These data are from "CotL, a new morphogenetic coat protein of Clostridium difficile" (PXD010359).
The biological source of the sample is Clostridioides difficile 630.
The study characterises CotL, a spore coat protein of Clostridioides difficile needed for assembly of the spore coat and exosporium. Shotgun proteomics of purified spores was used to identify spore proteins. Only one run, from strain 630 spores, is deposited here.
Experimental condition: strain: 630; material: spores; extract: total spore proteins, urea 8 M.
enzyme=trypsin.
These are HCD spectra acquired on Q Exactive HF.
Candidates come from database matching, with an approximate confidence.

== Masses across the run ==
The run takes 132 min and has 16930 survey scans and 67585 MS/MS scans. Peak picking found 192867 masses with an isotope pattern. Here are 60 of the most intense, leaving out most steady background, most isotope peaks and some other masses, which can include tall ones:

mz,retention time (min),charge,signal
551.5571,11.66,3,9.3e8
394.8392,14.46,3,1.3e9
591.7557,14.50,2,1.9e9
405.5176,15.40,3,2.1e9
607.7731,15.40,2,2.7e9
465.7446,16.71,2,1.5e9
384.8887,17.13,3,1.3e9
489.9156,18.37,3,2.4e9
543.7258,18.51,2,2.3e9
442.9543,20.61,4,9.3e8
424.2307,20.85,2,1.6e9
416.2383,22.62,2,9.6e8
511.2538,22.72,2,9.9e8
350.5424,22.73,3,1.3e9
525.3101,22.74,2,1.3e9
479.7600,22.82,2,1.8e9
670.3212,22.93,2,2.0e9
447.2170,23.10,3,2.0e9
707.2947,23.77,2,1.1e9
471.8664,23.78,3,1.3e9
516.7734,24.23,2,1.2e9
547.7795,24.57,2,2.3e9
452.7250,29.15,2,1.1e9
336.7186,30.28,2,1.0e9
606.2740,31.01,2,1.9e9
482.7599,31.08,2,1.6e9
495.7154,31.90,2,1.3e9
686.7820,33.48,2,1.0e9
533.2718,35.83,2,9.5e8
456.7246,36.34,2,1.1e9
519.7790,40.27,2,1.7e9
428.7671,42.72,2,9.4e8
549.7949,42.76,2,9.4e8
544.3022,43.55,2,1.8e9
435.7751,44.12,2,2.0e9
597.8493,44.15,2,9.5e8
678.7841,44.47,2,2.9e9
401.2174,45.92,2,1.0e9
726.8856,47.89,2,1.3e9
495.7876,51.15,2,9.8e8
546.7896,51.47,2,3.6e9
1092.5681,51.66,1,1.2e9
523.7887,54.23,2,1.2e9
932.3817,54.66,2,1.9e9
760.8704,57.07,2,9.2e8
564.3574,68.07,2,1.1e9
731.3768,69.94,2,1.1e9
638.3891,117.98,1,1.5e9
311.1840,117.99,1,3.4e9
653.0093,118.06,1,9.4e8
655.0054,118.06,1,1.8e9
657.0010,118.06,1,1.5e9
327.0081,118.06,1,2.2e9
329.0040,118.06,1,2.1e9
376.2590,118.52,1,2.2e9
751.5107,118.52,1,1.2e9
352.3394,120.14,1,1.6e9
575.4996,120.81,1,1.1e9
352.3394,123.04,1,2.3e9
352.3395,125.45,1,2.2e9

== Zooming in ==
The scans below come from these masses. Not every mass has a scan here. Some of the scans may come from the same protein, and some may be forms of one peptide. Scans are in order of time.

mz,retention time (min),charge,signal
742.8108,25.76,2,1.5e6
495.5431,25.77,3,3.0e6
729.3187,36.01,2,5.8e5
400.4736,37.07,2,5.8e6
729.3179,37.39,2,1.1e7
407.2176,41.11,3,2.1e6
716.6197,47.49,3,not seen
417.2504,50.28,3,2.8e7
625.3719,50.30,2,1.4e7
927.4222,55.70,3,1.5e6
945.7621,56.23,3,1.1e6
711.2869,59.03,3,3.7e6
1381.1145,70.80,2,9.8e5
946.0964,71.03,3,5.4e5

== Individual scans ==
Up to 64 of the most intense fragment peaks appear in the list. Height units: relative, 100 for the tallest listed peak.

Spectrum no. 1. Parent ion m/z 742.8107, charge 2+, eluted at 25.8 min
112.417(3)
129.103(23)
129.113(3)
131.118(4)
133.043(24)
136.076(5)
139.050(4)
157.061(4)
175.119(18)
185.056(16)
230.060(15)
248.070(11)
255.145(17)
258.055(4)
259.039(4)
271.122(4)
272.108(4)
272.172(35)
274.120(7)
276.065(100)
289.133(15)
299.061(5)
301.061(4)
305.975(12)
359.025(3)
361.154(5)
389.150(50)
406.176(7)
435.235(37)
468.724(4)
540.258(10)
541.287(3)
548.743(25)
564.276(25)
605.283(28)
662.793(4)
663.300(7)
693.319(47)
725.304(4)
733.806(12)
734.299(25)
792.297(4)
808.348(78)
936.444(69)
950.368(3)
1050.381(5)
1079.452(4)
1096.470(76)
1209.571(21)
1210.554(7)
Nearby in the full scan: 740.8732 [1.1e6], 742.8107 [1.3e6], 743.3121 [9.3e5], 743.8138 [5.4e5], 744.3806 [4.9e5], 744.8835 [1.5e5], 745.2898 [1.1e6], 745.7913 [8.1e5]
What each peak is:
mz,ion
129.113,immonium R
133.043,a1
136.076,immonium Y
175.119,y1
248.070,a2
255.145,y2-NH3
258.055,b2-H2O
272.172,y2
274.120,int. LC(cam)
276.065,b2
289.133,int. C(cam)K
361.154,a3
389.150,b3
435.235,y3
468.724,y7^2+
548.743,y8^2+
564.276,y4
605.283,y9^2+
662.793,y10^2+
663.300,y10^2+ iso1
693.319,y5
733.806,precursor-H2O^2+
734.299,precursor-NH3^2+
792.297,b6
808.348,y6
936.444,y7
1050.381,b8
1079.452,y8-NH3
1096.470,y8
1209.571,y9
Potential peptides:
- C(cam)DLC(cam)KDEEYPR - 0.99
Protein: Oxidoreductase, Fe-S subunit (CD630_01750, Q18CR7)

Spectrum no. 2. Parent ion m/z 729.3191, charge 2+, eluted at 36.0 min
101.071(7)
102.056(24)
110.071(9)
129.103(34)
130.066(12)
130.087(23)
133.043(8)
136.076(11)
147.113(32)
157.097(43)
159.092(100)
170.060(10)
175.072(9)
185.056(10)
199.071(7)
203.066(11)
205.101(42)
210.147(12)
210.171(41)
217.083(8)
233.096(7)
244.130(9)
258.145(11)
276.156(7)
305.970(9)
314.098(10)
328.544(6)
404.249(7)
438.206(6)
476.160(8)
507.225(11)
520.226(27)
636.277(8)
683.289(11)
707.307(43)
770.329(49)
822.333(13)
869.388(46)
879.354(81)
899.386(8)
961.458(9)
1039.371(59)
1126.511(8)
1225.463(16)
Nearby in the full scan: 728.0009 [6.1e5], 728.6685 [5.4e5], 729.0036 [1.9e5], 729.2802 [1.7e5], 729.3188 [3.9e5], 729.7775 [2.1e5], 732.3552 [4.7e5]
What each peak is:
mz,ion
102.056,immonium E
129.103,y1-H2O
130.087,y1-NH3
136.076,immonium Y
147.113,y1
175.072,a2
185.056,b2-H2O
203.066,b2
258.145,y2-H2O
276.156,y2
314.098,b3-H2O
476.160,b5
520.226,y4
683.289,y5
770.329,y6
869.388,y7
1126.511,y10
Potential peptides:
- DSESGIVSYDEEK - 0.99
Protein: Oxidoreductase, Fe-S subunit (CD630_01750, Q18CR7)
Likely interfering peptide: TMWC(cam)GDAEC(cam)EAK [z=2] - b2 233.096, y4 507.225, y6 707.307, y7 822.333, y8 879.354, y10 1225.463

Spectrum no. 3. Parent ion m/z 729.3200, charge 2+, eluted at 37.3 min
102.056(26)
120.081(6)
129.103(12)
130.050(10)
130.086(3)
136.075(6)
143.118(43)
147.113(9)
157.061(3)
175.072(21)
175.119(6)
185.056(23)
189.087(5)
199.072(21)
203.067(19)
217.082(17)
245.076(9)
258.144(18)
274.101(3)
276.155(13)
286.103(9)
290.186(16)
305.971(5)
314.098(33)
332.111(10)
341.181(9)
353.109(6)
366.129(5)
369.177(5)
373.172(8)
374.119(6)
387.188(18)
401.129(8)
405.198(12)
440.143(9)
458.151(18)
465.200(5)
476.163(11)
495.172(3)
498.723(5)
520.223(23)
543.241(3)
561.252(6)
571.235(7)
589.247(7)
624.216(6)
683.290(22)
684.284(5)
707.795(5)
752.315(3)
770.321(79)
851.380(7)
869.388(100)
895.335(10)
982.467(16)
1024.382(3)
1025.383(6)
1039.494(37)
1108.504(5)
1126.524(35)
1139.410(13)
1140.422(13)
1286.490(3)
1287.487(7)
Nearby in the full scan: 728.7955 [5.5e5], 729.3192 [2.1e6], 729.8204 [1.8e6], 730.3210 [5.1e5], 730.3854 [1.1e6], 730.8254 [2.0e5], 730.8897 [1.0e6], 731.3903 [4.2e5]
Same precursor as scan 2. Shared peaks include scan 2's b5, y1, y2, y4, y5, y6, y7 and y10.
What each peak is:
mz,ion
102.056,immonium E
129.103,y1-H2O
130.086,y1-NH3
136.075,immonium Y
147.113,y1
175.072,a2
185.056,b2-H2O
189.087,int. SE-CO
199.072,int. SE-H2O
203.067,b2
217.082,int. SE
245.076,int. DE
258.144,y2-H2O
276.155,y2
314.098,b3-H2O
332.111,b3
366.129,int. SYD
374.119,int. DEE
387.188,y3-H2O
401.129,b4-H2O
405.198,y3
458.151,b5-H2O
465.200,int. VSYD
476.163,b5
495.172,int. SYDE
520.223,y4
561.252,a6
571.235,b6-H2O
589.247,b6
683.290,y5
752.315,y6-H2O
770.321,y6
851.380,y7-H2O
869.388,y7
982.467,y8
1039.494,y9
1126.524,y10
Potential peptides:
- DSESGIVSYDEEK - 0.99
Protein: Oxidoreductase, Fe-S subunit (CD630_01750, Q18CR7)

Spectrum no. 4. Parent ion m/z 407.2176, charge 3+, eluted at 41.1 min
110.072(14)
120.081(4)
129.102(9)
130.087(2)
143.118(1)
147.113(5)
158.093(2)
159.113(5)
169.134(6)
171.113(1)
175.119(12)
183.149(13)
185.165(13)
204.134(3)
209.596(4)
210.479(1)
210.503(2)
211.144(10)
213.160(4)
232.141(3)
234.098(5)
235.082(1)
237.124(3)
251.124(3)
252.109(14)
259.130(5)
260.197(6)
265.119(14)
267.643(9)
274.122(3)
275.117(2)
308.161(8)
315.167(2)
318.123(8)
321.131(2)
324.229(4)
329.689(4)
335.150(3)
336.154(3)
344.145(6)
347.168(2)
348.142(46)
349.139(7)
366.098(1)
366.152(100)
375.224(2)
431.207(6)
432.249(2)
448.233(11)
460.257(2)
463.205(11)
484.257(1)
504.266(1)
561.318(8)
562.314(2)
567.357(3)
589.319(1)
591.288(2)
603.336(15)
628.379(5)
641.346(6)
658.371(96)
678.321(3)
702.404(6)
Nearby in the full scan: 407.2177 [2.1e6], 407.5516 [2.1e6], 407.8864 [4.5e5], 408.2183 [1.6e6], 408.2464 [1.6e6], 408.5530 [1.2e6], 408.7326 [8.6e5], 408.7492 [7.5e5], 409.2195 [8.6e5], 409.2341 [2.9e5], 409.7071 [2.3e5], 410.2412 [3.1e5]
What each peak is:
mz,ion
110.072,immonium H
158.093,y1-NH3
175.119,y1
183.149,int. PI-CO
211.144,int. PI
234.098,b2-H2O
235.082,b2-NH3
252.109,b2
274.122,int. LC(cam)
318.123,y2-NH3
324.229,int. PIL
329.689,y5^2+
335.150,y2
348.142,b3-H2O
366.152,b3
431.207,y3-NH3
448.233,y3
463.205,b4
484.257,int. PILC(cam)
561.318,y4
641.346,y5-NH3
658.371,y5
Potential peptides:
- HNNPVPILC(cam)R - 0.99
Protein: Oxidoreductase, Fe-S subunit (CD630_01750, Q18CR7)

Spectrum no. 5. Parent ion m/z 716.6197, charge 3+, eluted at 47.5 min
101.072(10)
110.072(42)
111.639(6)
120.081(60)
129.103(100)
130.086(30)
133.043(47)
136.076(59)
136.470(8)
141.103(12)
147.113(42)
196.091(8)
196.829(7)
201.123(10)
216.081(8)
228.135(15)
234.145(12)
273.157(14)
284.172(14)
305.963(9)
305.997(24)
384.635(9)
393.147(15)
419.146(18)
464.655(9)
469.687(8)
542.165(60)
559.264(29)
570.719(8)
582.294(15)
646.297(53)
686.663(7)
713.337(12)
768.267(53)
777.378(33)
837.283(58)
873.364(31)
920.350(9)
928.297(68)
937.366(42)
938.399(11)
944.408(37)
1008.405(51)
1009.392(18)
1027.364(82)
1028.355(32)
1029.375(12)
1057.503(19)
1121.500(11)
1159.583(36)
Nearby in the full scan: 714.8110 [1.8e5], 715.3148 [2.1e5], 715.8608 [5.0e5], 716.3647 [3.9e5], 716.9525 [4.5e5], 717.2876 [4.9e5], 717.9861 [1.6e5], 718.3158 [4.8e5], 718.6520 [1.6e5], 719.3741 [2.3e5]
What each peak is:
mz,ion
110.072,immonium H
129.103,y1-H2O
130.086,y1-NH3
133.043,immonium C(cam)
147.113,y1
284.172,y2
384.635,b6^2+
464.655,b7^2+
542.165,b4
559.264,y5
570.719,b9^2+
646.297,y6
713.337,y7-CH4SO
768.267,b6
920.350,y8-NH3
928.297,b7
937.366,y8
944.408,y9-CH4SO
1008.405,y9
1027.364,b8
1121.500,y10
Potential peptides:
- HC(cam)DEPEC(cam)VLAC(cam)MSGAM(ox)HK - 0.99
Protein: Oxidoreductase, Fe-S subunit (CD630_01750, Q18CR7)

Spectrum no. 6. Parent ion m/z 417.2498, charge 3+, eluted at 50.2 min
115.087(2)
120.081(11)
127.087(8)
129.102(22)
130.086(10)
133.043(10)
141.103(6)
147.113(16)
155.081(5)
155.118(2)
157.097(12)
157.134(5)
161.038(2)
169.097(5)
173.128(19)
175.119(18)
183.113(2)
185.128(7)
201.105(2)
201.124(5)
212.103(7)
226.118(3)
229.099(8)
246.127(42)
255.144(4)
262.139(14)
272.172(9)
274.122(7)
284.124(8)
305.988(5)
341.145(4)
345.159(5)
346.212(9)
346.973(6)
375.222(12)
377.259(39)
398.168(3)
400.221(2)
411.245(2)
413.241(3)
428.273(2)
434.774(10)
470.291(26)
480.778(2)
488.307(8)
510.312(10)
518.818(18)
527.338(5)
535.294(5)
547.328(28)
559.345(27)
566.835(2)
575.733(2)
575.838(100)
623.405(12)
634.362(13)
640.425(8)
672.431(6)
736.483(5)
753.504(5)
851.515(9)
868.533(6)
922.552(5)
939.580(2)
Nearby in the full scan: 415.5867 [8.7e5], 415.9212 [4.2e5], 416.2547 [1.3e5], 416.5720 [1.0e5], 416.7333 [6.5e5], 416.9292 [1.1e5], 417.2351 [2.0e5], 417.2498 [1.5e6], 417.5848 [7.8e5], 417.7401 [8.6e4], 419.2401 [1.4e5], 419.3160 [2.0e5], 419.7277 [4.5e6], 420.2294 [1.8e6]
What each peak is:
mz,ion
127.087,int. GP-CO
129.102,a2
141.103,int. PA-CO
155.081,int. GP
157.097,b2
169.097,int. PA
175.119,y1
212.103,int. GGP
226.118,int. GPA
255.144,y2-NH3
272.172,y2
284.124,int. PAD
341.145,int. GPAD
346.212,y9^3+
377.259,y6^2+
411.245,precursor-H2O^3+
413.241,int. ADIL
428.273,y3
434.774,y7^2+
470.291,y8^2+
510.312,y4-NH3
518.818,y9^2+
527.338,y4
547.328,y10^2+
566.835,y11-H2O^2+
575.838,y11^2+
623.405,y5-NH3
640.425,y5
736.483,y6-NH3
753.504,y6
851.515,y7-NH3
868.533,y7
922.552,y8-NH3
939.580,y8
Potential peptides:
- VGGPADILVRPR - 0.99
Protein: UDP-N-acetylenolpyruvoylglucosamine reductase (murB, Q180P9)
Likely interfering peptide: C(cam)LALLDK [z=2] - y1 147.113, y2 262.139, b2 274.122, b3 345.159, y3 375.222, y4 488.307, y5 559.345, y6 672.431

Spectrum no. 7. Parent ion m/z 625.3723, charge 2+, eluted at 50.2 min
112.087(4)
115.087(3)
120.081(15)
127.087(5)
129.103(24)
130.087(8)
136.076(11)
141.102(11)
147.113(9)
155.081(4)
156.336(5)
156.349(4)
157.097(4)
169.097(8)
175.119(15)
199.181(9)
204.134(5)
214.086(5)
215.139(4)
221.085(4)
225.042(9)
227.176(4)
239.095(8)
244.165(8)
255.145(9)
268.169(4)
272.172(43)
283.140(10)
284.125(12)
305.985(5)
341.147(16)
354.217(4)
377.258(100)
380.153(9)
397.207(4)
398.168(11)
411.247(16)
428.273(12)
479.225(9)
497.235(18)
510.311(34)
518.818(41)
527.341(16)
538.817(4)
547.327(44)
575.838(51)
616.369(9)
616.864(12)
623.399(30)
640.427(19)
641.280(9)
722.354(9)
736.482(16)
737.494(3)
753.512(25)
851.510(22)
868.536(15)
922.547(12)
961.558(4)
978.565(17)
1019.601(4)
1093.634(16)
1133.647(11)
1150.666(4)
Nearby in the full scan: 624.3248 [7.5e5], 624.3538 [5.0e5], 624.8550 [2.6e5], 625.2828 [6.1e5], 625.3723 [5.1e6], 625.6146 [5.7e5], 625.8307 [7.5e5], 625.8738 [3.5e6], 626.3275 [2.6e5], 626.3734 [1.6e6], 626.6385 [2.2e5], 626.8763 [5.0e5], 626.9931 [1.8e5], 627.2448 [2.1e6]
Same neutral mass as scan 6, at another charge and at about the same time. Recurring here: that scan's y4, y5, y6, y6^2+, y7, y9^2+, y10^2+ and y11^2+.
What each peak is:
mz,ion
112.087,immonium R-NH3
127.087,int. GP-CO
129.103,a2
141.102,int. PA-CO
155.081,int. GP
157.097,b2
169.097,int. PA
175.119,y1
199.181,int. IL-CO
227.176,int. IL
255.145,y2-NH3
272.172,y2
283.140,int. GGPA
284.125,int. PAD
341.147,int. GPAD
377.258,y6^2+
397.207,int. PADI
411.247,y3-NH3
428.273,y3
479.225,b6-H2O
497.235,b6
510.311,y4-NH3
518.818,y9^2+
527.341,y4
538.817,y10-NH3^2+
547.327,y10^2+
575.838,y11^2+
616.369,precursor-H2O^2+
616.864,precursor-NH3^2+
623.399,y5-NH3
640.427,y5
736.482,y6-NH3
753.512,y6
851.510,y7-NH3
868.536,y7
922.547,y8-NH3
978.565,b10
1019.601,y9-NH3
1133.647,y11-NH3
1150.666,y11
Potential peptides:
- VGGPADILVRPR - 0.99
Protein: UDP-N-acetylenolpyruvoylglucosamine reductase (murB, Q180P9)

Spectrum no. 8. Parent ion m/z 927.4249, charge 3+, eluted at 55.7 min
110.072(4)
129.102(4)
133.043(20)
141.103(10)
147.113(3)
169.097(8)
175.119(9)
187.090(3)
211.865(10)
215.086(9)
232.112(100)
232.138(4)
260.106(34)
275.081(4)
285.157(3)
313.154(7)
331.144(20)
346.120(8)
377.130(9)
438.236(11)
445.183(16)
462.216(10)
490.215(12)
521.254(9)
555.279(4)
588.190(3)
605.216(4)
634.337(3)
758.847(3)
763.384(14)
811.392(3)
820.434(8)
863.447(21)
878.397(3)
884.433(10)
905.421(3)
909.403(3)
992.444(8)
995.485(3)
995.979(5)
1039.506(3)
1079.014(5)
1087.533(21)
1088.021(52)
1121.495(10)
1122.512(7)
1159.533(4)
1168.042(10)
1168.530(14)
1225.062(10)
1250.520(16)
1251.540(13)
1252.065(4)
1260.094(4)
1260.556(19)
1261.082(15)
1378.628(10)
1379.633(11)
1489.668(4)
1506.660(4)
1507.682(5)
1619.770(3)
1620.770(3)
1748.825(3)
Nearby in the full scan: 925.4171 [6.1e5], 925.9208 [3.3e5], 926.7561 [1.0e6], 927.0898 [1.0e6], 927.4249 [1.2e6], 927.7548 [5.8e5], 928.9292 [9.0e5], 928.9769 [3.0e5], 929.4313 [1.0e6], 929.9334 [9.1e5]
What each peak is:
mz,ion
133.043,a1
175.119,y1
232.112,a2
260.106,b2
275.081,int. NC(cam)
285.157,int. VAN
313.154,int. PSGA
331.144,b3
346.120,int. ANC(cam)
445.183,b4
521.254,y4
555.279,int. PSGAIE
588.190,b5-NH3
605.216,b5
634.337,y5
763.384,y6
878.397,y7
992.444,y8
995.979,y17^2+
1039.506,y18^2+
1079.014,y19-H2O^2+
1088.021,y19^2+
1121.495,y9
1159.533,y20-NH3^2+
1168.042,y20^2+
1225.062,y21^2+
1250.520,y10
1252.065,y22-NH3^2+
1260.556,y22^2+
1378.628,y11
1379.633,y11 iso1
1489.668,y12-H2O
1507.682,y12
1620.770,y13
Potential peptides:
- C(cam)VANC(cam)PSGAIELQ(deam)KEENDELC(cam)SVR at M+1 - 0.45
- C(cam)VANC(cam)PSGAIELQKEENDELC(cam)SVR at M+2 - 0.40
Protein: Oxidoreductase, Fe-S subunit (CD630_01750, Q18CR7)

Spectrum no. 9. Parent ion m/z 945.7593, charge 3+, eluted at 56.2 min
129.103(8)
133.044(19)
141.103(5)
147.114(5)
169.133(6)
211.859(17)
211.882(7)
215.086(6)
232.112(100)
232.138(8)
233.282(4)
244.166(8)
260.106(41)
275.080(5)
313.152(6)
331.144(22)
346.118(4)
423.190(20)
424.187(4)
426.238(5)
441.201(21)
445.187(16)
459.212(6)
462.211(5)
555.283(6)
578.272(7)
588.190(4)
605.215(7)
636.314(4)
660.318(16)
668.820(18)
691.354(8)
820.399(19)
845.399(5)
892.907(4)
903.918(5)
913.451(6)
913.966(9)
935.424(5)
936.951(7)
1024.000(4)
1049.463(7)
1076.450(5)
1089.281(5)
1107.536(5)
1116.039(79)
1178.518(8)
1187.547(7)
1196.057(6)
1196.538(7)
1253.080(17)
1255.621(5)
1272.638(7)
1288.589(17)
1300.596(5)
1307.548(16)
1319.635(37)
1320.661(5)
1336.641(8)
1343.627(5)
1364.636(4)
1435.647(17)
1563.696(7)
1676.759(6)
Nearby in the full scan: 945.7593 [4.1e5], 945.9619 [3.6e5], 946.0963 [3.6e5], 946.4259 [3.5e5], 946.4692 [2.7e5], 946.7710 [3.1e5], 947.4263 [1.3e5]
What each peak is:
mz,ion
133.044,a1
232.112,a2
232.138,y2
260.106,b2
275.080,int. NC(cam)
313.152,int. PSGA
331.144,b3
346.118,int. ANC(cam)
445.187,b4
459.212,y8-H2O^2+
578.272,y5
588.190,b5-NH3
605.215,b5
691.354,y6
820.399,y7
935.424,y8
1024.000,y18^2+
1049.463,y9
1107.536,y20-NH3^2+
1116.039,y20^2+
1178.518,y10
1187.547,y21-NH3^2+
1196.057,y21^2+
1253.080,y22^2+
1288.589,y23^2+
1307.548,y11
1435.647,y12
1563.696,y13
1676.759,y14
Potential peptides:
- C(cam)VANC(cam)PSGAIELQKEENDELC(cam)SVRG - 0.99
Protein: Oxidoreductase, Fe-S subunit (CD630_01750, Q18CR7)

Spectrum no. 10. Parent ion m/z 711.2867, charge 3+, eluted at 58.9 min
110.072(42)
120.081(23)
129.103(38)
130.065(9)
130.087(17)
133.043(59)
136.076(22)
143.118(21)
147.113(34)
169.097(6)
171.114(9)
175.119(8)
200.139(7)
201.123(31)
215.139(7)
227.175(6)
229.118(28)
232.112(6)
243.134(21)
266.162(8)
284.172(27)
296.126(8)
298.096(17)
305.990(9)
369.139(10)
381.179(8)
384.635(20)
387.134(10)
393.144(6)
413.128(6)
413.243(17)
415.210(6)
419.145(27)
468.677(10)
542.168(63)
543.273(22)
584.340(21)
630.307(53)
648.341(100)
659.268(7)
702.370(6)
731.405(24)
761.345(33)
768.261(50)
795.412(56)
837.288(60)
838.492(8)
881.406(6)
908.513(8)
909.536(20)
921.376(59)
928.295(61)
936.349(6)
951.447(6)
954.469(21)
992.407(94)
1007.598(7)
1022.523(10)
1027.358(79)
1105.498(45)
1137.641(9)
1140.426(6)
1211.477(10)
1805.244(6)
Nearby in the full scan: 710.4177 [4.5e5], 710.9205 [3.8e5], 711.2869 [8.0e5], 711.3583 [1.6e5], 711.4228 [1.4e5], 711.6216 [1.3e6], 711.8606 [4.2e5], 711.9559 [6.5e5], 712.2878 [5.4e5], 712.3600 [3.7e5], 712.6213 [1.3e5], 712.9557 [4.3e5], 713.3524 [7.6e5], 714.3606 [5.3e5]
Relative to scan 5, the neutral mass is about 16.00 Da lighter. The peaks in common include that scan's b4, b6, b6^2+, b7, b8, y1 and y2. Shifted by that mass: scan 5's y5 to 543.273, y6 to 630.307, y8 to 921.376, y9 to 992.407, y10 to 1105.498.
What each peak is:
mz,ion
110.072,immonium H
129.103,y1-H2O
130.087,y1-NH3
133.043,immonium C(cam)
147.113,y1
266.162,y2-H2O
284.172,y2
298.096,b2
381.179,y7^2+
384.635,b6^2+
387.134,int. PEC(cam)
413.128,b3
415.210,y3
542.168,b4
543.273,y5
630.307,y6
761.345,y7
768.261,b6
921.376,y8
928.295,b7
992.407,y9
1027.358,b8
1105.498,y10
1140.426,b9
1211.477,b10
Potential peptides:
- HC(cam)DEPEC(cam)VLAC(cam)MSGAMHK - 0.99
Protein: Oxidoreductase, Fe-S subunit (CD630_01750, Q18CR7)

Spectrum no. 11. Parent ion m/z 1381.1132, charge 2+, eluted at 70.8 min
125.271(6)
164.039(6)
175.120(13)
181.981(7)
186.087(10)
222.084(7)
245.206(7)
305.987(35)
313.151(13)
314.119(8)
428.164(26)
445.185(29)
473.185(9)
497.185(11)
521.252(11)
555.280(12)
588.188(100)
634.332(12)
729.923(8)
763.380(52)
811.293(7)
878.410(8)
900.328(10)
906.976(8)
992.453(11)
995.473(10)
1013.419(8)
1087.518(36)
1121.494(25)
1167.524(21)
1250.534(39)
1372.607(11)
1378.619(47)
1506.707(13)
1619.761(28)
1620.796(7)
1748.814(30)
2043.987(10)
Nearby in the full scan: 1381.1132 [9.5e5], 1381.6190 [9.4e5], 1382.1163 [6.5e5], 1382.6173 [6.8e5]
What each peak is:
mz,ion
175.120,y1
186.087,int. AN
313.151,int. PSGA
314.119,b3
428.164,b4
445.185,int. VANC(cam)
521.252,y4
555.280,int. PSGAIE
588.188,b5
634.332,y5
763.380,y6
811.293,b8-H2O
878.410,y7
900.328,b9
992.453,y8
995.473,y17^2+
1013.419,b10
1087.518,y19^2+
1121.494,y9
1167.524,y20^2+
1250.534,y10
1372.607,precursor-NH3^2+
1378.619,y11
1506.707,y12
1619.761,y13
1748.814,y14
Potential peptides:
- C(pyrocam)VANC(cam)PSGAIELQKEENDELC(cam)SVR - 0.70
Protein: Oxidoreductase, Fe-S subunit (CD630_01750, Q18CR7), if the peptide is right

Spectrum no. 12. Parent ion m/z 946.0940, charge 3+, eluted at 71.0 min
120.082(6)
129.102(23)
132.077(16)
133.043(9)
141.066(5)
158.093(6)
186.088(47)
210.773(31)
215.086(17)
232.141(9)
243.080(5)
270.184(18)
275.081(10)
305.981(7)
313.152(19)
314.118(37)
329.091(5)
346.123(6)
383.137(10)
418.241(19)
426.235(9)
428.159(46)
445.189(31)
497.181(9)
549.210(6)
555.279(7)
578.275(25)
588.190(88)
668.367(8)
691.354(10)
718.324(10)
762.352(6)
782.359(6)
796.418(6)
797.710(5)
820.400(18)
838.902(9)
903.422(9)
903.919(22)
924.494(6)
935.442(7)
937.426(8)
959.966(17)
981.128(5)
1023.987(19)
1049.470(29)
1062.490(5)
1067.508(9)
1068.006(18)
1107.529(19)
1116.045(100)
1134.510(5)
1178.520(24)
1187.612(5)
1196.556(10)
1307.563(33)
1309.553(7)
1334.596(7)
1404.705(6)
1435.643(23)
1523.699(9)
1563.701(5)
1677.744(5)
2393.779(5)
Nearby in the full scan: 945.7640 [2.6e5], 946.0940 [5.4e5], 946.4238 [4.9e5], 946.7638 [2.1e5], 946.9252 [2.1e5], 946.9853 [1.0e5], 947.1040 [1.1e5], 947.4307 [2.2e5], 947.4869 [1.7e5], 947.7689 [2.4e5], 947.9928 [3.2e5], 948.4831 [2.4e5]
What each peak is:
mz,ion
133.043,a1
158.093,int. AN-CO
186.088,int. AN
232.141,y2
275.081,int. NC(cam)
313.152,int. PSGA
418.241,y4
426.235,int. PSGAI
428.159,b4-NH3
445.189,b4
555.279,int. PSGAIE
578.275,y5
588.190,b5-NH3
691.354,y6
718.324,y12^2+
782.359,y13^2+
820.400,y7
838.902,y14^2+
903.422,y15^2+
903.919,y15^2+ iso1
935.442,y8
959.966,y16^2+
1023.987,y18^2+
1049.470,y9
1067.508,y19^2+
1068.006,y19^2+ iso1
1107.529,y20-NH3^2+
1116.045,y20^2+
1178.520,y10
1307.563,y11
1435.643,y12
1563.701,y13
Potential peptides:
- C(cam)VANC(cam)PSGAIELQKEENDELC(cam)SVRG at M+1 - 0.99
Protein: Oxidoreductase, Fe-S subunit (CD630_01750, Q18CR7)

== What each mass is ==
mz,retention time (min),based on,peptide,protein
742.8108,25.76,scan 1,C(cam)DLC(cam)KDEEYPR,"Oxidoreductase, Fe-S subunit (Q18CR7)"
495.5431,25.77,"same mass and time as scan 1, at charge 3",C(cam)DLC(cam)KDEEYPR,"Oxidoreductase, Fe-S subunit (Q18CR7)"
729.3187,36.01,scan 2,DSESGIVSYDEEK,"Oxidoreductase, Fe-S subunit (Q18CR7)"
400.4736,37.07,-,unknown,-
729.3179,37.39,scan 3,DSESGIVSYDEEK,"Oxidoreductase, Fe-S subunit (Q18CR7)"
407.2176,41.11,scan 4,HNNPVPILC(cam)R,"Oxidoreductase, Fe-S subunit (Q18CR7)"
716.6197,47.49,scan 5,HC(cam)DEPEC(cam)VLAC(cam)MSGAM(ox)HK,"Oxidoreductase, Fe-S subunit (Q18CR7)"
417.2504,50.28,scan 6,VGGPADILVRPR,murB
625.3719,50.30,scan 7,VGGPADILVRPR,murB
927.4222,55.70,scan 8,C(cam)VANC(cam)PSGAIELQ(deam)KEENDELC(cam)SVR at M+1 (uncertain),"Oxidoreductase, Fe-S subunit (Q18CR7)"
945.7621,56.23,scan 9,C(cam)VANC(cam)PSGAIELQKEENDELC(cam)SVRG,"Oxidoreductase, Fe-S subunit (Q18CR7)"
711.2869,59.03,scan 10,HC(cam)DEPEC(cam)VLAC(cam)MSGAMHK,"Oxidoreductase, Fe-S subunit (Q18CR7)"
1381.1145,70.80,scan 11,C(pyrocam)VANC(cam)PSGAIELQKEENDELC(cam)SVR (uncertain),"Oxidoreductase, Fe-S subunit (Q18CR7), if the peptide is right"
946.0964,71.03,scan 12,C(cam)VANC(cam)PSGAIELQKEENDELC(cam)SVRG at M+1,"Oxidoreductase, Fe-S subunit (Q18CR7)"

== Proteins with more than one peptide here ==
- Scans 1, 2, 3, 4, 5, 8, 9, 10 and 12: 6 peptides of Oxidoreductase, Fe-S subunit (CD630_01750, Q18CR7). These scans cover residues 53-93 and 122-157 of its 157 residues. Scan 11 may belong here too.